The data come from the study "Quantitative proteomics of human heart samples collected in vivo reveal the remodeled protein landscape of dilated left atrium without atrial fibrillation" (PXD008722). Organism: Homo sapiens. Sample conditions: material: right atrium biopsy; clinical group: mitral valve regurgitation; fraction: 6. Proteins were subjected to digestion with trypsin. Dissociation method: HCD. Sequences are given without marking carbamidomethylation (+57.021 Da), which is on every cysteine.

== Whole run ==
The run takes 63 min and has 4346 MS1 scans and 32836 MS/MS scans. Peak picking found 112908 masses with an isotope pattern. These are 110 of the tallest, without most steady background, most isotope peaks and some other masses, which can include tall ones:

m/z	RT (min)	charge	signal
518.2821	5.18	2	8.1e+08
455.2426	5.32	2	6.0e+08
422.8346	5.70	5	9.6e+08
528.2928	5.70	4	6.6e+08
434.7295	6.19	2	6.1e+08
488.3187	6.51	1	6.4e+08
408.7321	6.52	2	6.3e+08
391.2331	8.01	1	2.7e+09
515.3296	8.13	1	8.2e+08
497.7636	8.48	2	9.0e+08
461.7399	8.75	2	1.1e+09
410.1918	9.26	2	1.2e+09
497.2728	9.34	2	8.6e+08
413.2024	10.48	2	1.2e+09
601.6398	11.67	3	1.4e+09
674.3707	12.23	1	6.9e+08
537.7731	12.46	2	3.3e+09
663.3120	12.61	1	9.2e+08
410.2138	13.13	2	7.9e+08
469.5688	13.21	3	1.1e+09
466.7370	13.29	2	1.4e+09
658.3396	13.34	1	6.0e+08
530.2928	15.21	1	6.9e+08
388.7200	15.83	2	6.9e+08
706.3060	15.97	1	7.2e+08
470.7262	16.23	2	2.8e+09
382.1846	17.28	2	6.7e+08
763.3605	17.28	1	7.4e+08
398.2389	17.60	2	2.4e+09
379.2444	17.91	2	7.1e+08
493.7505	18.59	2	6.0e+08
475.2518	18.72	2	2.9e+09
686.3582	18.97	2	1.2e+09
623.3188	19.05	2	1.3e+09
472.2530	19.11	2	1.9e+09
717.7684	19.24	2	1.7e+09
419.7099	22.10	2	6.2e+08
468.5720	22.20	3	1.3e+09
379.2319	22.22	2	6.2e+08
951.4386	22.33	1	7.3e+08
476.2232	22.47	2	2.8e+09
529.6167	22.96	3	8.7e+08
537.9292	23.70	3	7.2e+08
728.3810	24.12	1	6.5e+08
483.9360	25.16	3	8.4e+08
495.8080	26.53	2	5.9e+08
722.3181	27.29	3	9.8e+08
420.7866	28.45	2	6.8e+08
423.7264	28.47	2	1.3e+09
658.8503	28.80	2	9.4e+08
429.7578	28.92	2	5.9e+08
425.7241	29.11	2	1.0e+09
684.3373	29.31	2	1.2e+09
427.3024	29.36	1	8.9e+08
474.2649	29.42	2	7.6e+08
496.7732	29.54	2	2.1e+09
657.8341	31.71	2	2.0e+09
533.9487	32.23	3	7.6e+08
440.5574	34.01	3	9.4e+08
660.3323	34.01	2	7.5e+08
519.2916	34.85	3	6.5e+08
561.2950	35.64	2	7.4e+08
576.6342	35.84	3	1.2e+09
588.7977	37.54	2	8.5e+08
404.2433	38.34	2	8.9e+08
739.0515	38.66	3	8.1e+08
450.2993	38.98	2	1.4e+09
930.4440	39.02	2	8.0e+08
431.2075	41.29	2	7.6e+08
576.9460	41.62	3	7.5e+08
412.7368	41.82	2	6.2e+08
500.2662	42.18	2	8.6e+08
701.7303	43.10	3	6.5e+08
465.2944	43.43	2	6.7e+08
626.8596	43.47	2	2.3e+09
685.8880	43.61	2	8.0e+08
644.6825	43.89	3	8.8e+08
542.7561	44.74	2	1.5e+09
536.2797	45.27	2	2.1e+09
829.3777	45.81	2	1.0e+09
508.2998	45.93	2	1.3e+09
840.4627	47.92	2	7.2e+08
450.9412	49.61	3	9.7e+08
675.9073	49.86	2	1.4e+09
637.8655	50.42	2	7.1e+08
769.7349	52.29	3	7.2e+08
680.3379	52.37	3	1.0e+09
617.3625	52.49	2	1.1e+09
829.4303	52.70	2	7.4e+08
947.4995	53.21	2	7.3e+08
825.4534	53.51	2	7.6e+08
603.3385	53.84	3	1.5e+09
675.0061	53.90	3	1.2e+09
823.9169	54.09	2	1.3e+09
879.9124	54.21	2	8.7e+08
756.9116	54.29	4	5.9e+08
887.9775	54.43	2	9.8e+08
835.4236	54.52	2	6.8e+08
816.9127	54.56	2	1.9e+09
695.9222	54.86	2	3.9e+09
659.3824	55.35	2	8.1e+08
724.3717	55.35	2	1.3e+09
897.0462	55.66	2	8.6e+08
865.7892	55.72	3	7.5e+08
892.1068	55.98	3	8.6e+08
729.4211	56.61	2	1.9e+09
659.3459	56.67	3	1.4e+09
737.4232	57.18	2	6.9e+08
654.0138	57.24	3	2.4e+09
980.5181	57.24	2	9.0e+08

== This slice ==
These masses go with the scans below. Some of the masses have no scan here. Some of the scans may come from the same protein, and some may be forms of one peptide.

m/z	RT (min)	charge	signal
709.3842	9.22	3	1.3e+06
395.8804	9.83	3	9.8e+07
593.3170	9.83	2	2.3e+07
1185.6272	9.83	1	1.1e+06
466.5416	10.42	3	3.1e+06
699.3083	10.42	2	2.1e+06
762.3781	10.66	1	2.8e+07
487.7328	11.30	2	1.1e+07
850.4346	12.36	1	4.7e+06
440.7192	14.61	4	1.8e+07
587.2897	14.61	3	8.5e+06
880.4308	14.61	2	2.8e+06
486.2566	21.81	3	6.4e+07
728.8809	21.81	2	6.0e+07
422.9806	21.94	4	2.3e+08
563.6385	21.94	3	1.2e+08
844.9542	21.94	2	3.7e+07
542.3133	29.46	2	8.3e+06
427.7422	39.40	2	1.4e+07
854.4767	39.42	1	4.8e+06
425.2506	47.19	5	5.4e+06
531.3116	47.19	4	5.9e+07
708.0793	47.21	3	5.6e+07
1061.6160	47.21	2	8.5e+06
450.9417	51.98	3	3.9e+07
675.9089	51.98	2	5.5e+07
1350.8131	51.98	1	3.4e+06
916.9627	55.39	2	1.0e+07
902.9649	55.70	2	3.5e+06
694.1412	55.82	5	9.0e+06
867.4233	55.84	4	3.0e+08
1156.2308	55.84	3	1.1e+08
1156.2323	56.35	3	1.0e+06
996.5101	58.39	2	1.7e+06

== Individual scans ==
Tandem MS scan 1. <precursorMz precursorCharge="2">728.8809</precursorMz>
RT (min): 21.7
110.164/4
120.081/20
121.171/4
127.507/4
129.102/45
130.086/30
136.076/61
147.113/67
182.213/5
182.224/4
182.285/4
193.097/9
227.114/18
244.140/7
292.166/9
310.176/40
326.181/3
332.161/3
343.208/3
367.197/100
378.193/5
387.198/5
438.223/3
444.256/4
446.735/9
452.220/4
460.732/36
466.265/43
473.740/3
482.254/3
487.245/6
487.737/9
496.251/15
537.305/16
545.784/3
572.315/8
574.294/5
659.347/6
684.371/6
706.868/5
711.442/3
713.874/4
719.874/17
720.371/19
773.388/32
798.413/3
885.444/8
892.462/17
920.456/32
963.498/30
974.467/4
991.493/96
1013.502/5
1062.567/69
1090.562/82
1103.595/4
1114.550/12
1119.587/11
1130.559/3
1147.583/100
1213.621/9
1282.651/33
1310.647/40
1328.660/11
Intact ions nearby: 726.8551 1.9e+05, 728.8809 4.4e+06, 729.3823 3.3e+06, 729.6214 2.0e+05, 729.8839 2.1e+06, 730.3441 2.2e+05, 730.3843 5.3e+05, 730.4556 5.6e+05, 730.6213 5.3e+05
Proposed peptides:
#1 SRVTQSNFAVGYK, high
Matched peaks: y1 +K at 147.113; y2 +Y at 310.176; y3 +G at 367.197; y4 +V at 466.265; y5 +A at 537.305; y6 +F at 684.371; y7 +N at 798.413; y8 +S at 885.444; y9 +Q at 1013.502; y10 +T at 1114.550; y11 +V at 1213.621; b2 +SR at 244.140; b3 +V at 343.208; b4 +T at 444.256; b5 +Q at 572.315; b6 +S at 659.347; b7 +N at 773.388; b7^2 at 387.198; b8 +F at 920.456; b8^2 at 460.732; b9 +A at 991.493; b9^2 at 496.251; b10 +V at 1090.562; b10^2 at 545.784; b11 +G at 1147.583; b11^2 at 574.294; b12 +Y at 1310.647; y1-H2O at 129.102; y1-NH3 at 130.086; y2-H2O at 292.166; b2-NH3 at 227.114; b3-NH3 at 326.181; b7-H2O^2 at 378.193; b8-NH3^2 at 452.220; b9-NH3 at 974.467; b9-H2O^2 at 487.245; b9-NH3^2 at 487.737; b11-NH3 at 1130.559; a8 at 892.462; a9 at 963.498; a10 at 1062.567; a11 at 1119.587; a12 at 1282.651; precursor-H2O^2 at 719.874; precursor-NH3^2 at 720.371; immonium F at 120.081; immonium Y at 136.076

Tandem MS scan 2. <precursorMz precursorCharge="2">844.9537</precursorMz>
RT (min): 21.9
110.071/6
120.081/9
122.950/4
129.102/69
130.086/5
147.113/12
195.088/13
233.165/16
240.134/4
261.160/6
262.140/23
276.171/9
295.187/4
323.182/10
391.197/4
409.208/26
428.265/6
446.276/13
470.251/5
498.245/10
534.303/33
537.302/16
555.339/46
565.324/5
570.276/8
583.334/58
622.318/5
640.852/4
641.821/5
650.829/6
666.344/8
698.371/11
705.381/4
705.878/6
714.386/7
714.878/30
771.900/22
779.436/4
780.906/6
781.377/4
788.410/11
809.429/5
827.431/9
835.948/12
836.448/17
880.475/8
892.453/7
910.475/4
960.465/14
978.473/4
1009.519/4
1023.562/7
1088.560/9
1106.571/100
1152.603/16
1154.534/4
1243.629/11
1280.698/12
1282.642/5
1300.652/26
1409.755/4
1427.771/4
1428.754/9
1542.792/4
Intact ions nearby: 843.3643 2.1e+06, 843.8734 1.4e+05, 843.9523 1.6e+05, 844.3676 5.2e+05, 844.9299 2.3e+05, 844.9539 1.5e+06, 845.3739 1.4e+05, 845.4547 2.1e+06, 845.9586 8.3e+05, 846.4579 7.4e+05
Proposed peptides:
#1 LFKGHPETLEKFDK, high
Matched peaks: y1 +K at 147.113; y2 +D at 262.140; y3 +F at 409.208; y4 +K at 537.302; y5 +E at 666.344; y6 +L at 779.436; y7 +T at 880.475; y8 +E at 1009.519; y9 +P at 1106.571; y10 +H at 1243.629; y10^2 at 622.318; y11 +G at 1300.652; y11^2 at 650.829; y12 +K at 1428.754; y12^2 at 714.878; y13^2 +F at 788.410; b2 +LF at 261.160; b4 +KG at 446.276; b5 +H at 583.334; b7 +PE at 809.429; b8 +T at 910.475; b9 +L at 1023.562; b10 +E at 1152.603; b11 +K at 1280.698; b11^2 at 640.852; b12 +F at 1427.771; b12^2 at 714.386; b13 +D at 1542.792; b13^2 at 771.900; y1-H2O at 129.102; y1-NH3 at 130.086; y3-H2O at 391.197; y9-H2O at 1088.560; y11-H2O at 1282.642; y11-H2O^2 at 641.821; b4-H2O at 428.265; b5-H2O at 565.324; b12-H2O at 1409.755; b12-H2O^2 at 705.381; b12-NH3^2 at 705.878; a2 at 233.165; a5 at 555.339; precursor-H2O^2 at 835.948; GH internal at 195.088; FK internal at 276.171; KGH internal at 323.182; FKGH internal at 470.251; PETLE internal at 570.276; PETLEK internal at 698.371; immonium H at 110.071; immonium F at 120.081; precursor-H2O^2+i at 836.448

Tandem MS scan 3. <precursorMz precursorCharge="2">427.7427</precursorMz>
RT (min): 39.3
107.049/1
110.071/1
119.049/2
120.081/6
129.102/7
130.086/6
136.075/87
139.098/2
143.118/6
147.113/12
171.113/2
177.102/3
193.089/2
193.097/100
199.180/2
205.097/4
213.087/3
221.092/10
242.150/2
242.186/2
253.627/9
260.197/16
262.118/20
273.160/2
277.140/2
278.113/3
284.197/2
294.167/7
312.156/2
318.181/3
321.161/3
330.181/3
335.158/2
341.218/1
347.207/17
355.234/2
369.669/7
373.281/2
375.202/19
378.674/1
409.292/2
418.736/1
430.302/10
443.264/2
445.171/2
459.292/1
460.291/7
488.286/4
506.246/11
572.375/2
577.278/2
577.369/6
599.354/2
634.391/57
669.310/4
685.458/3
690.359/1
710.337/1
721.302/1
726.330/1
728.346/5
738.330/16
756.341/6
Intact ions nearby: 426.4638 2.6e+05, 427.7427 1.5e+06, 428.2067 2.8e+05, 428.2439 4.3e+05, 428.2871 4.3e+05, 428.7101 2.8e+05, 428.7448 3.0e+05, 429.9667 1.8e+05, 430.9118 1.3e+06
Proposed peptides:
#1 GYGFGLIK, high
Matched peaks: y1 +K at 147.113; y2 +I at 260.197; y3 +L at 373.281; y4 +G at 430.302; y5 +F at 577.369; y6 +G at 634.391; b2 +GY at 221.092; b3 +G at 278.113; y1-H2O at 129.102; y1-NH3 at 130.086; y2-H2O at 242.186; b6-H2O at 577.278; b7-H2O at 690.359; a2 at 193.097; precursor-H2O^2 at 418.736; GL-CO internal at 143.118; GL internal at 171.113; GF-CO internal at 177.102; GF internal at 205.097; GFG internal at 262.118; GLI internal at 284.197; FGL internal at 318.181; GFGL internal at 375.202; immonium F at 120.081; immonium Y at 136.075

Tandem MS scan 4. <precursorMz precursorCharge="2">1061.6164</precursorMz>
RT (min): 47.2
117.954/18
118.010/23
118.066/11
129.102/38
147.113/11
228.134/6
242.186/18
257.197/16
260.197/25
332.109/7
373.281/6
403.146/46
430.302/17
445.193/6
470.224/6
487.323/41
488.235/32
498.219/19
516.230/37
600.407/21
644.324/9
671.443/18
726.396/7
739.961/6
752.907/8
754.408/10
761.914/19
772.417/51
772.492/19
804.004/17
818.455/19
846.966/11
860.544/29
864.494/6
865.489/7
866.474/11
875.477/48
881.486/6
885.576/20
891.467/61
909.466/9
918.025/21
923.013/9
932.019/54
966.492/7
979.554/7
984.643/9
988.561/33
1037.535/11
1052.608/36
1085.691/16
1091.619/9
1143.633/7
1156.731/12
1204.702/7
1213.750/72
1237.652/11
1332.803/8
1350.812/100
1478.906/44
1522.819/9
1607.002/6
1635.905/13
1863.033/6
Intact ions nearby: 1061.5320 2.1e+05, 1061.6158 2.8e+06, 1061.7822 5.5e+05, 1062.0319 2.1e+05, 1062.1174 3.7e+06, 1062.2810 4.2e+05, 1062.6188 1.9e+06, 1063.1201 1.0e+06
Proposed peptides:
#1 ASEDLKKHGATVLTALGGILK, high
Matched peaks: y1 +K at 147.113; y2 +L at 260.197; y3 +I at 373.281; y4 +G at 430.302; y5 +G at 487.323; y6 +L at 600.407; y7 +A at 671.443; y8 +T at 772.492; y9 +L at 885.576; y10 +V at 984.643; y11 +T at 1085.691; y12 +A at 1156.731; y13 +G at 1213.750; y14 +H at 1350.812; y15 +K at 1478.906; y15^2 at 739.961; y16 +K at 1607.002; y16^2 at 804.004; y17^2 +L at 860.544; b4 at 403.146; b5 +L at 516.230; b6 +K at 644.324; b7 +K at 772.417; b9 +HG at 966.492; b10 +A at 1037.535; b12 +TV at 1237.652; b14^2 +LT at 726.396; b15 +A at 1522.819; b15^2 at 761.914; b16 +L at 1635.905; b16^2 at 818.455; b17^2 +G at 846.966; b18^2 +G at 875.477; b19 +I at 1863.033; b19^2 at 932.019; b20^2 +L at 988.561; y1-H2O at 129.102; y2-H2O at 242.186; y14-H2O at 1332.803; b5-H2O at 498.219; b7-H2O at 754.408; b8-H2O at 891.467; b15-H2O^2 at 752.907; b18-H2O^2 at 866.474; b19-H2O^2 at 923.013; b20-H2O^2 at 979.554; a5 at 488.235; precursor-H2O^2 at 1052.608; LGG internal at 228.134; KK internal at 257.197; SED internal at 332.109; SEDL internal at 445.193

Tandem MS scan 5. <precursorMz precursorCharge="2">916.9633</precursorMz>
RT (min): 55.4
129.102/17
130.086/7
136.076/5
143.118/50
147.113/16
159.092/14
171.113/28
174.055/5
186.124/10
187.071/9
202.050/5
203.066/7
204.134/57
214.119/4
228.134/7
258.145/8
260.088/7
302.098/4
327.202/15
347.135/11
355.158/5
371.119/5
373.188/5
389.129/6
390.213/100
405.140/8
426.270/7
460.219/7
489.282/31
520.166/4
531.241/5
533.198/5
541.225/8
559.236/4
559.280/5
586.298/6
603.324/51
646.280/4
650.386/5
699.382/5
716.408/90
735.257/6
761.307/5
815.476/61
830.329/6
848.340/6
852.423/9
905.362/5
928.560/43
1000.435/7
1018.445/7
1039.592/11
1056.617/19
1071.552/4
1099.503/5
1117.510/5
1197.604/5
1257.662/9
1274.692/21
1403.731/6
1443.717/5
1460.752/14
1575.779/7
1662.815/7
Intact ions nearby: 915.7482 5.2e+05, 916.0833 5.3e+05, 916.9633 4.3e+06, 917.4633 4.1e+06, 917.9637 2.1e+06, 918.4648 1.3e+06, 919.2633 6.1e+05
Proposed peptides:
#1 GLSDGEW(+31.99)QLVLNVWGK, fairly high
Matched peaks: y1 +K at 147.113; y2 +G at 204.134; y3 +W at 390.213; y4 +V at 489.282; y5 +N at 603.324; y6 +L at 716.408; y7 +V at 815.476; y8 +L at 928.560; y9 +Q at 1056.617; y10 +W(+31.99) at 1274.692; y11 +E at 1403.731; y12 +G at 1460.752; y13 +D at 1575.779; y14 +S at 1662.815; b2 +GL at 171.113; b3 +S at 258.145; b6 +DGE at 559.236; b8 +W(+31.99)Q at 905.362; b9 +L at 1018.445; b10 +V at 1117.510; b13 +LNV at 1443.717; y1-H2O at 129.102; y1-NH3 at 130.086; y2-H2O at 186.124; y3-NH3 at 373.188; y5-NH3 at 586.298; y6-NH3 at 699.382; y9-NH3 at 1039.592; y10-NH3 at 1257.662; b4-H2O at 355.158; b6-H2O at 541.225; b9-H2O at 1000.435; b10-H2O at 1099.503; a2 at 143.118; a6 at 531.241; GE internal at 187.071; SD internal at 203.066; NV internal at 214.119; LN internal at 228.134; SDG internal at 260.088; DGE internal at 302.098; VLN internal at 327.202; W(+31.99)Q internal at 347.135; SDGE internal at 389.129; GEW(+31.99) internal at 405.140; VLNV internal at 426.270; W(+31.99)QL internal at 460.219; DGEW(+31.99) internal at 520.166; GEW(+31.99)Q internal at 533.198; immonium W at 159.092

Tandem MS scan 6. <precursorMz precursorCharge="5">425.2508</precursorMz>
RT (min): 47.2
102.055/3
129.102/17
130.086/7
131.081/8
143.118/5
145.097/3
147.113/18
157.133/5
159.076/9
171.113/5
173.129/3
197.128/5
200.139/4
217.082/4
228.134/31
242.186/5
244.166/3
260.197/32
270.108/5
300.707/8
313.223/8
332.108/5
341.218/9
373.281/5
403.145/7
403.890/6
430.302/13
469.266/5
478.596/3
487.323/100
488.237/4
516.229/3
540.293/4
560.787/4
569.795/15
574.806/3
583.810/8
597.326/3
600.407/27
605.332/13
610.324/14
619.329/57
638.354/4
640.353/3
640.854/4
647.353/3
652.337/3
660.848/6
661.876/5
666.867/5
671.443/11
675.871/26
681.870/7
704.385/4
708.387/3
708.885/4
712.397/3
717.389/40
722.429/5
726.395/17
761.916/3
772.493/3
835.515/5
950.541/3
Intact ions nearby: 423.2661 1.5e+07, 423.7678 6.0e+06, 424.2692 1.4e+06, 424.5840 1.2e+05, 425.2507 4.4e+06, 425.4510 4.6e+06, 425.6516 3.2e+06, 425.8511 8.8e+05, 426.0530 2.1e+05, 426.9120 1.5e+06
Same neutral mass as scan 4, in a different charge state and at about the same time. Shared peaks include scan 4's y1, y2, y3, y4, y5, y6, y7 and y8.
Proposed peptides:
#1 ASEDLKKHGATVLTALGGILK, high
Matched peaks: y1 +K at 147.113; y2 +L at 260.197; y3 +I at 373.281; y4 +G at 430.302; y5 +G at 487.323; y5^2 at 244.166; y6 +L at 600.407; y6^2 at 300.707; y7 +A at 671.443; y8 +T at 772.493; b2 +AS at 159.076; b4 +ED at 403.145; b5 +L at 516.229; b11^2 at 569.795; b12^2 +V at 619.329; b13^2 +L at 675.871; b14^2 +T at 726.395; b15^2 +A at 761.916; y1-H2O at 129.102; y1-NH3 at 130.086; y2-H2O at 242.186; b3-H2O at 270.108; b11-H2O^2 at 560.787; b12-H2O^2 at 610.324; b13-H2O^2 at 666.867; b14-H2O^2 at 717.389; a2 at 131.081; a5 at 488.237; LG-CO internal at 143.118; LG internal at 171.113; SE internal at 217.082; LGG internal at 228.134; SED internal at 332.108; LGGI internal at 341.218; immonium E at 102.055

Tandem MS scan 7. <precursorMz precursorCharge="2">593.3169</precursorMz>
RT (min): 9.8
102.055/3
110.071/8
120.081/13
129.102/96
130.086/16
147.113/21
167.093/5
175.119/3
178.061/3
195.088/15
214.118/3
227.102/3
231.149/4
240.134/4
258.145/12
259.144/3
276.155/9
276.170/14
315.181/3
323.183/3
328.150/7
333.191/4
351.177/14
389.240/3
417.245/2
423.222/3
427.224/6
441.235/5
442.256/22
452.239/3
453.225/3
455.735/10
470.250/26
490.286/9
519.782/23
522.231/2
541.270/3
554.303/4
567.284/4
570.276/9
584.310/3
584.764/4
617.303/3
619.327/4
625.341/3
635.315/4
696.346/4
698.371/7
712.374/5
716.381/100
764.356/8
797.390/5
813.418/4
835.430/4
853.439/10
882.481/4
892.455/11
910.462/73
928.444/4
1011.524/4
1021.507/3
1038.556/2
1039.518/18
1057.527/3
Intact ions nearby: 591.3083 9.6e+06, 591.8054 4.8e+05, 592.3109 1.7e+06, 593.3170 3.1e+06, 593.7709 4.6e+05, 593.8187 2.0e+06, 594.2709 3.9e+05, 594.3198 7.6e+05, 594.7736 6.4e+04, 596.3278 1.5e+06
Relative to scan 2, the neutral mass is about 503.27 Da lighter. The peaks in common include scan 2's y1. Shifted by that mass: that scan's b13 to 1039.518 (b9 here), y6 to 276.155 (y2 here).
Proposed peptides:
#1 FKGHPETLEK, high
Matched peaks: y1 +K at 147.113; y2 +E at 276.155; y3 +L at 389.240; y4 +T at 490.286; y5 +E at 619.327; y6 +P at 716.381; y7 +H at 853.439; y7^2 at 427.224; y9 +KG at 1038.556; y9^2 at 519.782; b2 +FK at 276.170; b3 +G at 333.191; b4 +H at 470.250; b6 +PE at 696.346; b7 +T at 797.390; b9 +LE at 1039.518; y1-H2O at 129.102; y1-NH3 at 130.086; y2-H2O at 258.145; y6-H2O at 698.371; y7-H2O at 835.430; b2-NH3 at 259.144; b3-H2O at 315.181; b4-H2O at 452.239; b4-NH3 at 453.225; b9-H2O at 1021.507; a4 at 442.256; a9 at 1011.524; precursor-H2O^2 at 584.310; GH-CO internal at 167.093; GH internal at 195.088; PE internal at 227.102; KGH internal at 323.183; PET internal at 328.150; PETL internal at 441.235; PETLE internal at 570.276; immonium E at 102.055; immonium H at 110.071; immonium F at 120.081

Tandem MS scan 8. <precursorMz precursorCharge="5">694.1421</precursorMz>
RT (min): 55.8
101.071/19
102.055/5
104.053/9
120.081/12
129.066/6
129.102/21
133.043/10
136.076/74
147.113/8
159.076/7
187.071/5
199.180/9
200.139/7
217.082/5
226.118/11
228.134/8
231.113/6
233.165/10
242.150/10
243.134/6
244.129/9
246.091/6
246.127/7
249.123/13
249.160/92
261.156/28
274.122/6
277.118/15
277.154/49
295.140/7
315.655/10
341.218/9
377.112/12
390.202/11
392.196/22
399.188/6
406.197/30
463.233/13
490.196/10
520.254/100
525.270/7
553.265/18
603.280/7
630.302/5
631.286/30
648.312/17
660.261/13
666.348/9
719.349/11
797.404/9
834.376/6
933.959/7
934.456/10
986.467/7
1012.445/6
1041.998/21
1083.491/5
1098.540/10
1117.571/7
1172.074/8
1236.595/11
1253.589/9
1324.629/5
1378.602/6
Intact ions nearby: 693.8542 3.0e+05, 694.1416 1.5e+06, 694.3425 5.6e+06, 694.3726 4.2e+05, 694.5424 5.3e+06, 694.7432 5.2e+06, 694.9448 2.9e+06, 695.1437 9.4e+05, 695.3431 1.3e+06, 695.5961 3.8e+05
Proposed peptides:
#1 YLEFISECIIQVLQSKHPGDFGADAQGAMNK, fairly high
Matched peaks: y1 +K at 147.113; y2 +N at 261.156; y3 +M at 392.196; y4 +A at 463.233; y5 +G at 520.254; y6 +Q at 648.312; y7 +A at 719.349; y8 +D at 834.376; y14 at 1378.602; y19^2 at 986.467; y26^3 at 934.456; b2 +YL at 277.154; b3 +E at 406.197; b4 +F at 553.265; b5 +I at 666.348; y1-H2O at 129.102; y2-NH3 at 244.129; y6-NH3 at 631.286; a2 at 249.160; a4 at 525.270; GA internal at 129.066; AD-CO internal at 159.076; AD internal at 187.071; QV-CO internal at 200.139; SE internal at 217.082; QV internal at 228.134; IQ internal at 242.150; LE internal at 243.134; MN internal at 246.091; CI-CO internal at 246.127; EF-CO internal at 249.123; CI internal at 274.122; EF internal at 277.118; IQV internal at 341.218; SEC internal at 377.112; LEF internal at 390.202; ISEC internal at 490.196; immonium Q at 101.071; immonium E at 102.055; immonium M at 104.053; immonium F at 120.081; immonium C(cam) at 133.043; immonium Y at 136.076

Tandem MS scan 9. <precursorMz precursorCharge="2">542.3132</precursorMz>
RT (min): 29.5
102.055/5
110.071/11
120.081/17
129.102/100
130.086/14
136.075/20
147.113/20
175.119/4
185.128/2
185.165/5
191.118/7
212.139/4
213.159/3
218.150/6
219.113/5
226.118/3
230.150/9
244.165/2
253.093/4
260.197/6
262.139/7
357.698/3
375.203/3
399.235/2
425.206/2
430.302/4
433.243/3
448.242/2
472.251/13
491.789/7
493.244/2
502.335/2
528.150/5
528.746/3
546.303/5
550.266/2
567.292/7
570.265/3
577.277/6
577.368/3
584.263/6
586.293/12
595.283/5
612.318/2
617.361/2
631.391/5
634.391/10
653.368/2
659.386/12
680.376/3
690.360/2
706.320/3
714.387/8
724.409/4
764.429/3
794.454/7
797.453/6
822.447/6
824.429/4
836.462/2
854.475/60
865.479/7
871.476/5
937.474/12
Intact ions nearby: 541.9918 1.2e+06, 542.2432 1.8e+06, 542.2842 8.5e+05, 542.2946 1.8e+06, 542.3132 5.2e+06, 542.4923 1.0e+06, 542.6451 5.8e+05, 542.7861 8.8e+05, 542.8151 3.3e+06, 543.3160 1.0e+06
Compared with scan 3, the neutral mass is about 229.14 Da heavier. Recurring here: scan 3's y1, y2, y4, y5 and y6.
Proposed peptides:
#1 TKGYGFGLIK, high
Matched peaks: y1 +K at 147.113; y2 +I at 260.197; y4 +GL at 430.302; y5 +F at 577.368; y6 +G at 634.391; y7 +Y at 797.453; y7^2 at 399.235; y8 +G at 854.475; y9^2 +K at 491.789; b2 +TK at 230.150; b8 at 824.429; y1-H2O at 129.102; y1-NH3 at 130.086; y6-NH3 at 617.361; b2-H2O at 212.139; GFGL internal at 375.203; immonium F at 120.081; immonium Y at 136.075

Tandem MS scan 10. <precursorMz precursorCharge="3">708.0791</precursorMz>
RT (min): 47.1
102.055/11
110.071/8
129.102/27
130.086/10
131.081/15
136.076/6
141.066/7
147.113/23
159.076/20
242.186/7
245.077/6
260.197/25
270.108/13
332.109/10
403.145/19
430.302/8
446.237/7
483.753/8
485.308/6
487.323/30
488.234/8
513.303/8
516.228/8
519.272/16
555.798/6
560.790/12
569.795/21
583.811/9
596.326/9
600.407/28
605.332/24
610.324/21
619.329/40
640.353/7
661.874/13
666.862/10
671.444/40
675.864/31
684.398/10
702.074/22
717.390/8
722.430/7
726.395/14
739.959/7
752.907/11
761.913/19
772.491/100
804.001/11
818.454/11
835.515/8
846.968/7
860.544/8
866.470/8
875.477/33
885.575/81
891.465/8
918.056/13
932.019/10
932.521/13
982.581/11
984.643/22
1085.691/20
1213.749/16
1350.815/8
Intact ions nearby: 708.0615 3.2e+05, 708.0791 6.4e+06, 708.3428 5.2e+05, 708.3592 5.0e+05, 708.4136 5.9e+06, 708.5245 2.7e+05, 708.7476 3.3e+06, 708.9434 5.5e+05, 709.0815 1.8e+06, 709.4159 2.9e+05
The same neutral mass as scan 6, in a different charge state and at about the same time. The peaks in common include that scan's b15^2, y1, y2, y4, y5, y6, y7 and y8.
Proposed peptides:
#1 ASEDLKKHGATVLTALGGILK, high
Matched peaks: y1 +K at 147.113; y2 +L at 260.197; y4 +GI at 430.302; y5 +G at 487.323; y6 +L at 600.407; y7 +A at 671.444; y8 +T at 772.491; y9 +L at 885.575; y10 +V at 984.643; y11 +T at 1085.691; y13 +GA at 1213.749; y14 +H at 1350.815; y15^2 +K at 739.959; y16^2 +K at 804.001; y17^2 +L at 860.544; y18^2 +D at 918.056; y19^2 +E at 982.581; y20^3 +S at 684.398; b2 +AS at 159.076; b4 +ED at 403.145; b5 +L at 516.228; b9^2 at 483.753; b10^2 +A at 519.272; b11^2 +T at 569.795; b12^2 +V at 619.329; b14^2 +LT at 726.395; b15^2 +A at 761.913; b16^2 +L at 818.454; b17^2 +G at 846.968; b18^2 +G at 875.477; b19^2 +I at 932.019; y1-H2O at 129.102; y1-NH3 at 130.086; y2-H2O at 242.186; b2-H2O at 141.066; b3-H2O at 270.108; b8-H2O at 891.465; b8-H2O^2 at 446.237; b11-H2O^2 at 560.790; b12-H2O^2 at 610.324; b13-H2O^2 at 666.862; b14-H2O^2 at 717.390; b15-H2O^2 at 752.907; b18-H2O^2 at 866.470; a2 at 131.081; a5 at 488.234; precursor-H2O^3 at 702.074; ED internal at 245.077; SED internal at 332.109; DLKK internal at 485.308; immonium E at 102.055; immonium H at 110.071; b19^2+i at 932.521

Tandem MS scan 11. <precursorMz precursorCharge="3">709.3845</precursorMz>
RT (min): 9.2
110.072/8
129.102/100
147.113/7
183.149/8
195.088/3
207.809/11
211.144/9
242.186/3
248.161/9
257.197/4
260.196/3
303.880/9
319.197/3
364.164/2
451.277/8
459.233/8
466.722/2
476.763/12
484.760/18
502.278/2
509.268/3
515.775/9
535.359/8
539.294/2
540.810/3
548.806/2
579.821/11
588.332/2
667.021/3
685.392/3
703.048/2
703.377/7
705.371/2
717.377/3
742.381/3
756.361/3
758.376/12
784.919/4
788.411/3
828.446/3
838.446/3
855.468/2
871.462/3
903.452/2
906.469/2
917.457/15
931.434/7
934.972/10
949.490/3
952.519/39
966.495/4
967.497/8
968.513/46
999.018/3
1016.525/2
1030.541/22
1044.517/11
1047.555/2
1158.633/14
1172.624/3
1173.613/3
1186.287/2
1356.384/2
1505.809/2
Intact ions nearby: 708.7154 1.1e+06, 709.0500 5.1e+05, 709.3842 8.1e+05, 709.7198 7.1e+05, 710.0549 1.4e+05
Proposed peptides:
#1 KKGHHEAEIKP(+15.99)LAQSHATK, very low
#2 KKGHHEAEIKPLAQSH(+15.99)ATK, very low
#3 KKGHHEAELKPLAQSH(+15.99)ATK, very low
Matched peaks, assuming the first: y1 +K at 147.113; y2 +T at 248.161; y3 +A at 319.197; y7 at 742.381; y8 +L at 855.468; y9 +P(+15.99) at 968.513; y9^2 at 484.760; y10^2 +K at 548.806; y15^2 at 838.446; b2 +KK at 257.197; b2^2 at 129.102; b4 +GH at 451.277; b5 +H at 588.332; b6 +E at 717.377; b7 +A at 788.411; b8 +E at 917.457; b8^2 at 459.233; b9 +I at 1030.541; b9^2 at 515.775; b10 +K at 1158.633; b10^2 at 579.821; precursor-H2O^3 at 703.377; GH internal at 195.088; IK internal at 242.186; immonium H at 110.072

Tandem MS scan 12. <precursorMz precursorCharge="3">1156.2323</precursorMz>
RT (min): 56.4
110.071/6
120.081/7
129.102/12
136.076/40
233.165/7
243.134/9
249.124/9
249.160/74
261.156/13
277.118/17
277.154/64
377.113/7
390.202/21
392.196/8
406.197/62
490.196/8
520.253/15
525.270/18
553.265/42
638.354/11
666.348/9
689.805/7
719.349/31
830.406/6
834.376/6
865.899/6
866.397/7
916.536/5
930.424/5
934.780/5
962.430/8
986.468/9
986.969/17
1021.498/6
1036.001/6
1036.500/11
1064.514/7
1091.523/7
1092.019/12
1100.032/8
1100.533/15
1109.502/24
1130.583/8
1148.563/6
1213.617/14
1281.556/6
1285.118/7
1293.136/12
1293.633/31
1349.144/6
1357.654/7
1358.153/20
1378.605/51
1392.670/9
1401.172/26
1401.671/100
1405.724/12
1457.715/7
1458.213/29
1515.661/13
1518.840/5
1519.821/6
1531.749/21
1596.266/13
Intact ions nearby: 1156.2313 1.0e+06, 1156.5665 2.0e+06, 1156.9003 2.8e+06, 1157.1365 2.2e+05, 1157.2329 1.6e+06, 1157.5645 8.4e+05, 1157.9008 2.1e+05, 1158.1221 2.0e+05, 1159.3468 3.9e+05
The same neutral mass as scan 8, in a different charge state. Recurring here: scan 8's b5, y2, y3, y5, y7, y8, y14 and y19^2.
Proposed peptides:
#1 YLEFISECIIQVLQSKHPGDFGADAQGAMNK, high
Matched peaks: y2 +NK at 261.156; y3 +M at 392.196; y5 +GA at 520.253; y7 +AQ at 719.349; y8 +D at 834.376; y10 +GA at 962.430; y11 +F at 1109.502; y13 +GD at 1281.556; y14 +P at 1378.605; y14^2 at 689.805; y15 +H at 1515.661; y17^2 +SK at 865.899; y19^2 +LQ at 986.468; y20^2 +V at 1036.001; y21^2 +Q at 1100.032; y24^2 +CII at 1293.136; y25^2 +E at 1357.654; y26^2 +S at 1401.172; y27^2 +I at 1457.715; b2 +YL at 277.154; b3 +E at 406.197; b4 +F at 553.265; b5 +I at 666.348; y1-H2O at 129.102; y21-NH3^2 at 1091.523; y25-NH3^2 at 1349.144; b25-NH3^2 at 1401.671; a2 at 249.160; a4 at 525.270; a5 at 638.354; LE internal at 243.134; EF-CO internal at 249.124; EF internal at 277.118; SEC internal at 377.113; LEF internal at 390.202; ISEC internal at 490.196; immonium H at 110.071; immonium F at 120.081; immonium Y at 136.076; y17^2+i at 866.397; y19^2+i at 986.969; y20^2+i at 1036.500; y21-NH3^2+i at 1092.019; y21^2+i at 1100.533; y24^2+i at 1293.633; y25^2+i at 1358.153

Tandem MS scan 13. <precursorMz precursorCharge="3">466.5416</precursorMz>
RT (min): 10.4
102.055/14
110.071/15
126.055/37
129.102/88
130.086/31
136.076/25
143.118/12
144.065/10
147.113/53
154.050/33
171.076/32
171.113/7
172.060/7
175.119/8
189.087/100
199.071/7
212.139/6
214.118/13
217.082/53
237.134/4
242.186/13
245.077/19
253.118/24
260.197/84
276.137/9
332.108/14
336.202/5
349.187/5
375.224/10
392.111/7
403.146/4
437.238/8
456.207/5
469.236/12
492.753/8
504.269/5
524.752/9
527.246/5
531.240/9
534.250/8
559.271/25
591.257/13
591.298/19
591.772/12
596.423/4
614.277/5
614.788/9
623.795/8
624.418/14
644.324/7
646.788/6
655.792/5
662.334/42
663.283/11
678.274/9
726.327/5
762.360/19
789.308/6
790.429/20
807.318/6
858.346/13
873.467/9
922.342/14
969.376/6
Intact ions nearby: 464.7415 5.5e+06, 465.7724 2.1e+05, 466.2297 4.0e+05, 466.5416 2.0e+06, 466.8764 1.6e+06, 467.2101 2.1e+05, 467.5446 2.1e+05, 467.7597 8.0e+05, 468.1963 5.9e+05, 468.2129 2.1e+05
Proposed peptides:
#1 SEDEM(+15.99)KASEDLK, high
Matched peaks: y1 +K at 147.113; y2 +L at 260.197; y3 +D at 375.224; y4 +E at 504.269; y5 +S at 591.298; y6 +A at 662.334; y7 +K at 790.429; y8^2 +M(+15.99) at 469.236; y11^2 +EDE at 655.792; b2 +SE at 217.082; b3 +D at 332.108; b7 at 807.318; y1-H2O at 129.102; y1-NH3 at 130.086; y2-H2O at 242.186; y6-H2O at 644.324; y8-CH4SO at 873.467; y8-CH4SO^2 at 437.238; y9-H2O^2 at 524.752; y11-CH4SO^2 at 623.795; y11-H2O^2 at 646.788; b2-H2O at 199.071; b7-H2O at 789.308; a2 at 189.087; ED internal at 245.077; M(+15.99)K internal at 276.137; DEM(+15.99) internal at 392.111; ASED internal at 403.146; immonium E at 102.055

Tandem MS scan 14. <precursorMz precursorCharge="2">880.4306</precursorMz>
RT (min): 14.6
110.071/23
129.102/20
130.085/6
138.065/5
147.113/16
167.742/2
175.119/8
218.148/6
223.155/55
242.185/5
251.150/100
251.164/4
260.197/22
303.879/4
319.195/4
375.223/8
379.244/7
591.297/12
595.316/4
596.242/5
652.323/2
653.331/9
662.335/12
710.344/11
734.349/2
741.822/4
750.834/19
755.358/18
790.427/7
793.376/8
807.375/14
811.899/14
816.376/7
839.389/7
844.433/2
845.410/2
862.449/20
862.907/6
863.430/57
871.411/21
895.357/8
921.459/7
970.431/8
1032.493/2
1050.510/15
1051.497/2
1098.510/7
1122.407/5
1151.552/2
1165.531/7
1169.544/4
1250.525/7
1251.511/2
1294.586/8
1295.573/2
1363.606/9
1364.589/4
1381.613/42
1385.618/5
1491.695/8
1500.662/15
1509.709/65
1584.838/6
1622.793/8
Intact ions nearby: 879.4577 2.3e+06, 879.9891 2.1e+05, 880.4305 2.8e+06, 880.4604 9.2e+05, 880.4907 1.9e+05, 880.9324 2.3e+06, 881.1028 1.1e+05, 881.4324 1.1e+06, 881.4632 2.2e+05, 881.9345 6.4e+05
Against scan 13, this peptide measures about 362.24 Da heavier. The peaks in common include that scan's y1, y2, y3, y5, y6 and y7.
Proposed peptides:
#1 HLKSEDEMKASEDLK, high
Matched peaks: y1 +K at 147.113; y2 +L at 260.197; y3 +D at 375.223; y5 +SE at 591.297; y6 +A at 662.335; y7 +K at 790.427; y9 +EM at 1050.510; y10 +D at 1165.531; y11 +E at 1294.586; y12 +S at 1381.613; y13 +K at 1509.709; y13^2 at 755.358; y14 +L at 1622.793; y14^2 at 811.899; b2 +HL at 251.150; b3 +K at 379.244; b5 +SE at 595.316; b6 +D at 710.344; b7 +E at 839.389; b8 +M at 970.431; b13 at 1500.662; b13^2 at 750.834; b14^2 +L at 807.375; y1-H2O at 129.102; y1-NH3 at 130.085; y2-H2O at 242.185; y9-H2O at 1032.493; y12-H2O at 1363.606; y12-NH3 at 1364.589; y13-H2O at 1491.695; b10-H2O at 1151.552; b13-H2O^2 at 741.822; a2 at 223.155; immonium H at 110.071

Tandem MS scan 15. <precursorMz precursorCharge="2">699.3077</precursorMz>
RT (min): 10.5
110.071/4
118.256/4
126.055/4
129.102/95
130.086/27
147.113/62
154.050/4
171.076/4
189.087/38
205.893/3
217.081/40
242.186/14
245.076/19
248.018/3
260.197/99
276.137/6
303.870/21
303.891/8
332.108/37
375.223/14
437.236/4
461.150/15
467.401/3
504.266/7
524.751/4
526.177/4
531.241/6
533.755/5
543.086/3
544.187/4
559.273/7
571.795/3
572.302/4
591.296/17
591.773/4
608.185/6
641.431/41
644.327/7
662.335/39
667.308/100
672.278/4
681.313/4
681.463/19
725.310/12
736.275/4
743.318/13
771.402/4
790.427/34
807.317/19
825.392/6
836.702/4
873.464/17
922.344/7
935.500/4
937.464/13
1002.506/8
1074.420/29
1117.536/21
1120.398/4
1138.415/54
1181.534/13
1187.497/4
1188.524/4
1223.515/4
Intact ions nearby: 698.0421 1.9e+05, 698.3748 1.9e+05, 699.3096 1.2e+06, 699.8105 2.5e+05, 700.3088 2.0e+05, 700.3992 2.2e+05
The same neutral mass as scan 13, in a different charge state and at about the same time. Recurring here: that scan's b7, y1, y2, y3, y4, y5, y6 and y7.
Proposed peptides:
#1 SEDEM(+15.99)KASEDLK, high
Matched peaks: y1 +K at 147.113; y2 +L at 260.197; y3 +D at 375.223; y4 +E at 504.266; y5 +S at 591.296; y6 +A at 662.335; y7 +K at 790.427; y8 +M(+15.99) at 937.464; y9^2 +E at 533.755; y10 +D at 1181.534; b2 +SE at 217.081; b3 +D at 332.108; b4 +E at 461.150; b5 +M(+15.99) at 608.185; b6 +K at 736.275; b7 +A at 807.317; b10 +SED at 1138.415; y1-H2O at 129.102; y1-NH3 at 130.086; y2-H2O at 242.186; y6-H2O at 644.327; y8-CH4SO at 873.464; y9-CH4SO at 1002.506; y9-H2O^2 at 524.751; y10-CH4SO at 1117.536; b5-CH4SO at 544.187; b6-CH4SO at 672.278; b7-CH4SO at 743.318; b10-CH4SO at 1074.420; b10-H2O at 1120.398; b11-CH4SO at 1187.497; a2 at 189.087; precursor-CH4SO^2 at 667.308; ED internal at 245.076; M(+15.99)K internal at 276.137

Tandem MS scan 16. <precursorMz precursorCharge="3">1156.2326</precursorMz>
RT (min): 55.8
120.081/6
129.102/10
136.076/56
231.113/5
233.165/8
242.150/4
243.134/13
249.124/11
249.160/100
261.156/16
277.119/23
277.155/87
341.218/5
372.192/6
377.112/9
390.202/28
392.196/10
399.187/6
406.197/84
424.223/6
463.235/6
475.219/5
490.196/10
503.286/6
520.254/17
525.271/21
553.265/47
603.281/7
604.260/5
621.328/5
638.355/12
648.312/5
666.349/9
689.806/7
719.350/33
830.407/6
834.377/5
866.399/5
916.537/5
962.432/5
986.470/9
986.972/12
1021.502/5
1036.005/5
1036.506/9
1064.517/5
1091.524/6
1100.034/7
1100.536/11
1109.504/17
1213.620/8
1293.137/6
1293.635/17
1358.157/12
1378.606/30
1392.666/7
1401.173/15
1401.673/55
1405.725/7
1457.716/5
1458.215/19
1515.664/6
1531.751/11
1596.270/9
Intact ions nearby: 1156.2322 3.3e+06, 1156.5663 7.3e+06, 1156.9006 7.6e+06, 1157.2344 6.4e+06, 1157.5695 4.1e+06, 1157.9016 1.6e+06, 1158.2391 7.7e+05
Same precursor as scan 12. Recurring here: that scan's y14^2, y15, y19^2, y20^2, y21^2, y24^2, y26^2 and y27^2.
Proposed peptides:
#1 YLEFISECIIQVLQSKHPGDFGADAQGAMNK, high
Matched peaks: y2 +NK at 261.156; y3 +M at 392.196; y4 +A at 463.235; y5 +G at 520.254; y6 +Q at 648.312; y7 +A at 719.350; y8 +D at 834.377; y10 +GA at 962.432; y11 +F at 1109.504; y14 +PGD at 1378.606; y14^2 at 689.806; y15 +H at 1515.664; y19^2 at 986.470; y20^2 +V at 1036.005; y21^2 +Q at 1100.034; y24^2 +CII at 1293.137; y26^2 +SE at 1401.173; y27^2 +I at 1457.716; b2 +YL at 277.155; b3 +E at 406.197; b4 +F at 553.265; b5 +I at 666.349; y1-H2O at 129.102; y12-NH3^2 at 604.260; y21-NH3^2 at 1091.524; y26-NH3^2 at 1392.666; b25-NH3^2 at 1401.673; a2 at 249.160; a4 at 525.271; a5 at 638.355; IQ internal at 242.150; LE internal at 243.134; EF-CO internal at 249.124; EF internal at 277.119; IQV internal at 341.218; LEF-H2O internal at 372.192; SEC internal at 377.112; LEF internal at 390.202; ISEC internal at 490.196; LEFI internal at 503.286; immonium F at 120.081; immonium Y at 136.076; y19^2+i at 986.972; y20^2+i at 1036.506; y21^2+i at 1100.536; y24^2+i at 1293.635

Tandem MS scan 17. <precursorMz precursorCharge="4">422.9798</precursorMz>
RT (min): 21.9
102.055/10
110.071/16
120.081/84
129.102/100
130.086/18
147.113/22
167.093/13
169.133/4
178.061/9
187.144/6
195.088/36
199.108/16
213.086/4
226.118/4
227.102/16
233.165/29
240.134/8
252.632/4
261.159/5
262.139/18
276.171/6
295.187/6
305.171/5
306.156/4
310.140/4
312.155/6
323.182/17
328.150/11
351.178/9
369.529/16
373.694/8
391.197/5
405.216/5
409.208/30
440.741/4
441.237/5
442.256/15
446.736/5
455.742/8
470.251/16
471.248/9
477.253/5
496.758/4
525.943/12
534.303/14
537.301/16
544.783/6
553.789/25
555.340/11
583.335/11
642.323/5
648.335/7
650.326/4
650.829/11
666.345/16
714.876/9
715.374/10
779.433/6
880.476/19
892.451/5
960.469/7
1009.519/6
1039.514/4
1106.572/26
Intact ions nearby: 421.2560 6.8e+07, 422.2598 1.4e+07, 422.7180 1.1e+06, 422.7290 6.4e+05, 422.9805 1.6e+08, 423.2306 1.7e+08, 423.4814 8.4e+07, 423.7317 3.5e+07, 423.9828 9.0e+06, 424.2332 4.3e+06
Same neutral mass as scan 2, at another charge and at about the same time. Shared peaks include that scan's y4, y5, y6, y7, y8, y9, y11^2 and y12^2.
Proposed peptides:
#1 LFKGHPETLEKFDK, high
Matched peaks: y1 +K at 147.113; y2 +D at 262.139; y3 +F at 409.208; y4 +K at 537.301; y5 +E at 666.345; y6 +L at 779.433; y7 +T at 880.476; y7^2 at 440.741; y8 +E at 1009.519; y9 +P at 1106.572; y9^2 at 553.789; y9^3 at 369.529; y11^2 +GH at 650.829; y12^2 +K at 714.876; y13^3 +F at 525.943; b2 +LF at 261.159; b5 +KGH at 583.335; b7^2 +PE at 405.216; b8^2 +T at 455.742; y1-H2O at 129.102; y1-NH3 at 130.086; y3-H2O at 391.197; y5-H2O at 648.335; y9-H2O^2 at 544.783; b8-H2O^2 at 446.736; a2 at 233.165; a5 at 555.340; GH-CO internal at 167.093; GH internal at 195.088; PE-CO internal at 199.108; PE internal at 227.102; FK internal at 276.171; PET-H2O internal at 310.140; KGH internal at 323.182; PET internal at 328.150; PETL internal at 441.237; FKGH internal at 470.251; immonium E at 102.055; immonium H at 110.071; immonium F at 120.081; y12^2+i at 715.374

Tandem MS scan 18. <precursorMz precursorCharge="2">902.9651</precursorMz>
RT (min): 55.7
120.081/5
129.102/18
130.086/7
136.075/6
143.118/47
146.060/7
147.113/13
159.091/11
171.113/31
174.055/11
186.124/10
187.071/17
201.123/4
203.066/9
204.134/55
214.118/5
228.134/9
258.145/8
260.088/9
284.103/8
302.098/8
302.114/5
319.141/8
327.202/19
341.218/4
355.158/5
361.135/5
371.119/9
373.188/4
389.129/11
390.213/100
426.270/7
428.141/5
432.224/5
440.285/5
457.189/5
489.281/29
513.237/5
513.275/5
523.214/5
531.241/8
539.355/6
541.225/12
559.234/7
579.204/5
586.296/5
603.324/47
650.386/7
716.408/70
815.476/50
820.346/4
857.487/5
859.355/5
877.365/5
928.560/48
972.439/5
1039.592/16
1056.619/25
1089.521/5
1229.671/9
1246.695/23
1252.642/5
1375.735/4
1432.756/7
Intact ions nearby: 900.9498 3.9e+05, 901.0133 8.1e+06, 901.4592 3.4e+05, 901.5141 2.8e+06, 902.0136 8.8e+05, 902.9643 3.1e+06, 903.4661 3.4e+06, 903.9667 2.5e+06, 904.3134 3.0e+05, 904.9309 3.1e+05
Compared with scan 5, this peptide measures about 28.00 Da lighter. The peaks in common include that scan's y2, y3, y4, y5, y6, y7, y8 and y9. Moved by the same mass: that scan's b8 to 877.365, b10 to 1089.521, y10 to 1246.695, y11 to 1375.735, y12 to 1432.756.
Proposed peptides:
#1 GLSDGEW(+3.99)QLVLNVWGK, fairly high
Matched peaks: y1 +K at 147.113; y2 +G at 204.134; y3 +W at 390.213; y4 +V at 489.281; y5 +N at 603.324; y6 +L at 716.408; y7 +V at 815.476; y8 +L at 928.560; y9 +Q at 1056.619; y10 +W(+3.99) at 1246.695; y11 +E at 1375.735; y12 +G at 1432.756; b2 +GL at 171.113; b3 +S at 258.145; b6 +DGE at 559.234; b8 +W(+3.99)Q at 877.365; b10 +LV at 1089.521; y1-H2O at 129.102; y1-NH3 at 130.086; y2-H2O at 186.124; y3-NH3 at 373.188; y5-NH3 at 586.296; y9-NH3 at 1039.592; y10-NH3 at 1229.671; b4-H2O at 355.158; b6-H2O at 541.225; b8-H2O at 859.355; b9-H2O at 972.439; a2 at 143.118; a6 at 531.241; GE internal at 187.071; LS internal at 201.123; SD internal at 203.066; NV internal at 214.118; LN internal at 228.134; SDG internal at 260.088; DGE internal at 302.098; W(+3.99)Q internal at 319.141; VLN internal at 327.202; QLV internal at 341.218; SDGE internal at 389.129; VLNV internal at 426.270; W(+3.99)QL internal at 432.224; LVLN internal at 440.285; immonium W at 159.091

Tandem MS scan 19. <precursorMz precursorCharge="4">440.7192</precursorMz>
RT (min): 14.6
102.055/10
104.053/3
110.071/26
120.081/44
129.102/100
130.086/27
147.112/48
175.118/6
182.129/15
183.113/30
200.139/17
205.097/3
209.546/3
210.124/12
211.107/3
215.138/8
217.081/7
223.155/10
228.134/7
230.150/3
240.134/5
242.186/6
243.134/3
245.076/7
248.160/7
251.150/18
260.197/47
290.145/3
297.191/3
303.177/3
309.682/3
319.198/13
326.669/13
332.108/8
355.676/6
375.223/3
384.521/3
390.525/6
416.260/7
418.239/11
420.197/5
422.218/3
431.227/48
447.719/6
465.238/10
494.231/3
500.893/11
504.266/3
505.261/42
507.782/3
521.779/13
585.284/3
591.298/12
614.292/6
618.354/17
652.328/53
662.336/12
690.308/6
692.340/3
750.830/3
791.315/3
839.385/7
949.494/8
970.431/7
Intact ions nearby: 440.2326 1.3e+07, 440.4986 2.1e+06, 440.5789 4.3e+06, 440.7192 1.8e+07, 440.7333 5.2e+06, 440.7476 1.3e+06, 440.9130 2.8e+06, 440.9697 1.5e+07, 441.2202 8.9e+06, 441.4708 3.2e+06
Same neutral mass as scan 14, in a different charge state and at about the same time. Recurring here: that scan's b7, b8, b13^2, y1, y2, y3, y5 and y6.
Proposed peptides:
#1 HLKSEDEMKASEDLK, high
Matched peaks: y1 +K at 147.112; y2 +L at 260.197; y3 +D at 375.223; y4 +E at 504.266; y5 +S at 591.298; y6 +A at 662.336; b2 +HL at 251.150; b6^2 at 355.676; b7 +E at 839.385; b7^2 at 420.197; b8 +M at 970.431; b10^2 +KA at 585.284; b10^3 at 390.525; b13^2 +SED at 750.830; b13^3 at 500.893; y1-H2O at 129.102; y1-NH3 at 130.086; y2-H2O at 242.186; b6-H2O at 692.340; a2 at 223.155; SED internal at 332.108; immonium E at 102.055; immonium M at 104.053; immonium H at 110.071

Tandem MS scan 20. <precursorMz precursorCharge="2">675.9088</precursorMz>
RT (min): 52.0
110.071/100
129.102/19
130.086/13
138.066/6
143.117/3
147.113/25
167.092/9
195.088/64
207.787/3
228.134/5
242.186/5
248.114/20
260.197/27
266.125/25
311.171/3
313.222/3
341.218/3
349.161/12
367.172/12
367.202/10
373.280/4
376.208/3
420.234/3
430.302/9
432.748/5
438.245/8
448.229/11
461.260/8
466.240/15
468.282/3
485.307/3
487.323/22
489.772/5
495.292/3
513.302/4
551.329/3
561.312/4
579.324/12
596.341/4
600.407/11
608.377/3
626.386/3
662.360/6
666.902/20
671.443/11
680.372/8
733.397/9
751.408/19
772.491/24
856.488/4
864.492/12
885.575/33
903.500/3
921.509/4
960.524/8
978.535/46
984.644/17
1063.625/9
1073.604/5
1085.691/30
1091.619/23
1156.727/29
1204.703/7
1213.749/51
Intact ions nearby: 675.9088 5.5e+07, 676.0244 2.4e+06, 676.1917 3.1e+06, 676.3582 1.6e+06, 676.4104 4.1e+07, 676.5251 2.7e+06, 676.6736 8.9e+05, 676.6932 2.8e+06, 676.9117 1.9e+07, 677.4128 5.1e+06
Relative to scan 10, this peptide measures about 771.41 Da lighter. Shared peaks include scan 10's y5, y6, y7, y8, y9, y10, y11 and y13. Shifted by that mass, divided by the ion's charge: scan 10's b15^2 to 376.208 (b8^2 here), b16^2 to 432.748 (b9^2 here), b17^2 to 461.260 (b10^2 here), b18^2 to 489.772 (b11^2 here).
Proposed peptides:
#1 HGATVLTALGGILK, high
Matched peaks: y1 +K at 147.113; y2 +L at 260.197; y3 +I at 373.280; y4 +G at 430.302; y5 +G at 487.323; y6 +L at 600.407; y7 +A at 671.443; y8 +T at 772.491; y9 +L at 885.575; y10 +V at 984.644; y11 +T at 1085.691; y12 +A at 1156.727; y13 +G at 1213.749; b2 +HG at 195.088; b3 +A at 266.125; b4 +T at 367.172; b5 +V at 466.240; b6 +L at 579.324; b7 +T at 680.372; b8 +A at 751.408; b8^2 at 376.208; b9 +L at 864.492; b9^2 at 432.748; b10 +G at 921.509; b10^2 at 461.260; b11 +G at 978.535; b11^2 at 489.772; b12 +I at 1091.619; b13 +L at 1204.703; y1-H2O at 129.102; y1-NH3 at 130.086; y2-H2O at 242.186; b3-H2O at 248.114; b4-H2O at 349.161; b5-H2O at 448.229; b6-H2O at 561.312; b7-H2O at 662.360; b8-H2O at 733.397; b8-H2O^2 at 367.202; b10-H2O at 903.500; b11-H2O at 960.524; b12-H2O at 1073.604; a2 at 167.092; a5 at 438.245; a6 at 551.329; a12 at 1063.625; precursor-H2O^2 at 666.902; LGG internal at 228.134; LGGI internal at 341.218; immonium H at 110.071

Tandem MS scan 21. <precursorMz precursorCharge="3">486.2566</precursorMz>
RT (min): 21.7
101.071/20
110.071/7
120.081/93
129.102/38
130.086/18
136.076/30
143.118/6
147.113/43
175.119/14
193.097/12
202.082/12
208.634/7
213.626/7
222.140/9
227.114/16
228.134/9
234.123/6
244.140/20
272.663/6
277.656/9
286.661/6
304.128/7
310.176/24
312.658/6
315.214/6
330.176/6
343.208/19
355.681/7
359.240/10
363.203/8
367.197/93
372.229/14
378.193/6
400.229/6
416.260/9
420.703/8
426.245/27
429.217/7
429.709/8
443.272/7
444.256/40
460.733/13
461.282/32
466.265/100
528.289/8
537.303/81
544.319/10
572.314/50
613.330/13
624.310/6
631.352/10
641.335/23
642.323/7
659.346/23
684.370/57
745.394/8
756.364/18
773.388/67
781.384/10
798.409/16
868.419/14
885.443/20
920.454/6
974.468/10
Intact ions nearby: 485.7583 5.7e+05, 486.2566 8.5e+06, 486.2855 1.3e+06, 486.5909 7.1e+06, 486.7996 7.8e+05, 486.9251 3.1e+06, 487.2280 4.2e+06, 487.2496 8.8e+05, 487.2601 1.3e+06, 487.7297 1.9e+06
Same neutral mass as scan 1, at another charge and at about the same time. The peaks in common include scan 1's y1, y2, y3, y4, y5, y6, y7 and y8.
Proposed peptides:
#1 SRVTQSNFAVGYK, high
Matched peaks: y1 +K at 147.113; y2 +Y at 310.176; y3 +G at 367.197; y4 +V at 466.265; y5 +A at 537.303; y6 +F at 684.370; y7 +N at 798.409; y8 +S at 885.443; b2 +SR at 244.140; b3 +V at 343.208; b4 +T at 444.256; b5 +Q at 572.314; b5^2 at 286.661; b6 +S at 659.346; b6^2 at 330.176; b7 +N at 773.388; b8 +F at 920.454; b8^2 at 460.733; y1-H2O at 129.102; y1-NH3 at 130.086; y7-NH3 at 781.384; y8-NH3 at 868.419; b2-NH3 at 227.114; b4-H2O at 426.245; b4-H2O^2 at 213.626; b5-H2O^2 at 277.656; b6-H2O at 641.335; b6-NH3 at 642.323; b7-NH3 at 756.364; b7-H2O^2 at 378.193; b9-NH3 at 974.468; a3 at 315.214; a4 at 416.260; a5 at 544.319; a6 at 631.352; a7 at 745.394; SN internal at 202.082; AVG internal at 228.134; immonium Q at 101.071; immonium F at 120.081; immonium Y at 136.076

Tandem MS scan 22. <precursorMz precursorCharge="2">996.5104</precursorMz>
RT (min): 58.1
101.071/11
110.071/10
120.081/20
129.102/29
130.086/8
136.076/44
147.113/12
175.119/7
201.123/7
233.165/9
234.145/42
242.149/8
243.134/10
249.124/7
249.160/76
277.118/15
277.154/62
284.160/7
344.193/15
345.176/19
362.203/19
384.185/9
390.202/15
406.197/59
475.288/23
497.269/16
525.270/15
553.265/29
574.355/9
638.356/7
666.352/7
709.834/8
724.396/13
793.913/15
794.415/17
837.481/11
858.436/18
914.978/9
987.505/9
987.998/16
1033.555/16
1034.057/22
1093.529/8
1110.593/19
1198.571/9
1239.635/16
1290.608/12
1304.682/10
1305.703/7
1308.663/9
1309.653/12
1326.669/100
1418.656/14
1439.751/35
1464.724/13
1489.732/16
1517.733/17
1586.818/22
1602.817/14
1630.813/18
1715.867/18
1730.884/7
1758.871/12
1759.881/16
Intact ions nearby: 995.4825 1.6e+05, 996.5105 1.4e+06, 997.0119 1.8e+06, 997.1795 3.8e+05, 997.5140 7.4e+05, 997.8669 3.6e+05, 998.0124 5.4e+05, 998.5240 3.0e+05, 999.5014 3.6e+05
Proposed peptides: unassigned

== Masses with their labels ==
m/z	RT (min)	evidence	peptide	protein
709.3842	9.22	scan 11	KKGHHEAEIKP(+15.99)LAQSHATK (only a guess)	MB, if the peptide is right
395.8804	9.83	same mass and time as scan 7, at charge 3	FKGHPETLEK	MB
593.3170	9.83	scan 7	FKGHPETLEK	MB
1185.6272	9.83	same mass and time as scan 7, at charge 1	FKGHPETLEK	MB
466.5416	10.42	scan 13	SEDEM(+15.99)KASEDLK	MB
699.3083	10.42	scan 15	SEDEM(+15.99)KASEDLK	MB
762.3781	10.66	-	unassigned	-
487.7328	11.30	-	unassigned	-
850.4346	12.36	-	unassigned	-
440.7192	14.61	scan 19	HLKSEDEMKASEDLK	MB
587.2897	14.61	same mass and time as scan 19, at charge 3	HLKSEDEMKASEDLK	MB
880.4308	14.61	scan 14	HLKSEDEMKASEDLK	MB
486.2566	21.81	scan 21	SRVTQSNFAVGYK	VDAC1
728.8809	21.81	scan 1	SRVTQSNFAVGYK	VDAC1
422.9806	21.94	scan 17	LFKGHPETLEKFDK	MB
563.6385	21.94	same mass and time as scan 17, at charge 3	LFKGHPETLEKFDK	MB
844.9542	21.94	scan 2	LFKGHPETLEKFDK	MB
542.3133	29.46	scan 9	TKGYGFGLIK	VDAC1
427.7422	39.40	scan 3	GYGFGLIK	VDAC1
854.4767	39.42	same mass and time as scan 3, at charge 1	GYGFGLIK	VDAC1
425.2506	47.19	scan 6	ASEDLKKHGATVLTALGGILK	MB
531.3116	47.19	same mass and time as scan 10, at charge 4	ASEDLKKHGATVLTALGGILK	MB
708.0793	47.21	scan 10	ASEDLKKHGATVLTALGGILK	MB
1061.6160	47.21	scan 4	ASEDLKKHGATVLTALGGILK	MB
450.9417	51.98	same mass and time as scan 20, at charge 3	HGATVLTALGGILK	MB
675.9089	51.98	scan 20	HGATVLTALGGILK	MB
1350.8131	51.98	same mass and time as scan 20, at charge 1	HGATVLTALGGILK	MB
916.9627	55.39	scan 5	GLSDGEW(+31.99)QLVLNVWGK	MB
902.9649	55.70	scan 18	GLSDGEW(+3.99)QLVLNVWGK	MB
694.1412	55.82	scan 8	YLEFISECIIQVLQSKHPGDFGADAQGAMNK	MB
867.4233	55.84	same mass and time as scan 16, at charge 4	YLEFISECIIQVLQSKHPGDFGADAQGAMNK	MB
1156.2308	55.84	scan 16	YLEFISECIIQVLQSKHPGDFGADAQGAMNK	MB
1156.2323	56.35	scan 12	YLEFISECIIQVLQSKHPGDFGADAQGAMNK	MB
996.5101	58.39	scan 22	unassigned	-

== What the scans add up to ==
- Scans 1, 3, 9 and 21: 3 peptides of Non-selective voltage-gated ion channel VDAC1 (VDAC1, P21796). These scans cover residues 19-28 and 162-174 of its 283 residues.
- Scans 2, 4, 5, 6, 7, 8, 10, 12, 13, 14, 15, 16, 17, 18, 19 and 20: 8 peptides of Myoglobin (MB, P02144). These scans cover residues 2-17, 33-46, 49-78 and 104-134 of its 154 residues. Scan 11 may belong here too.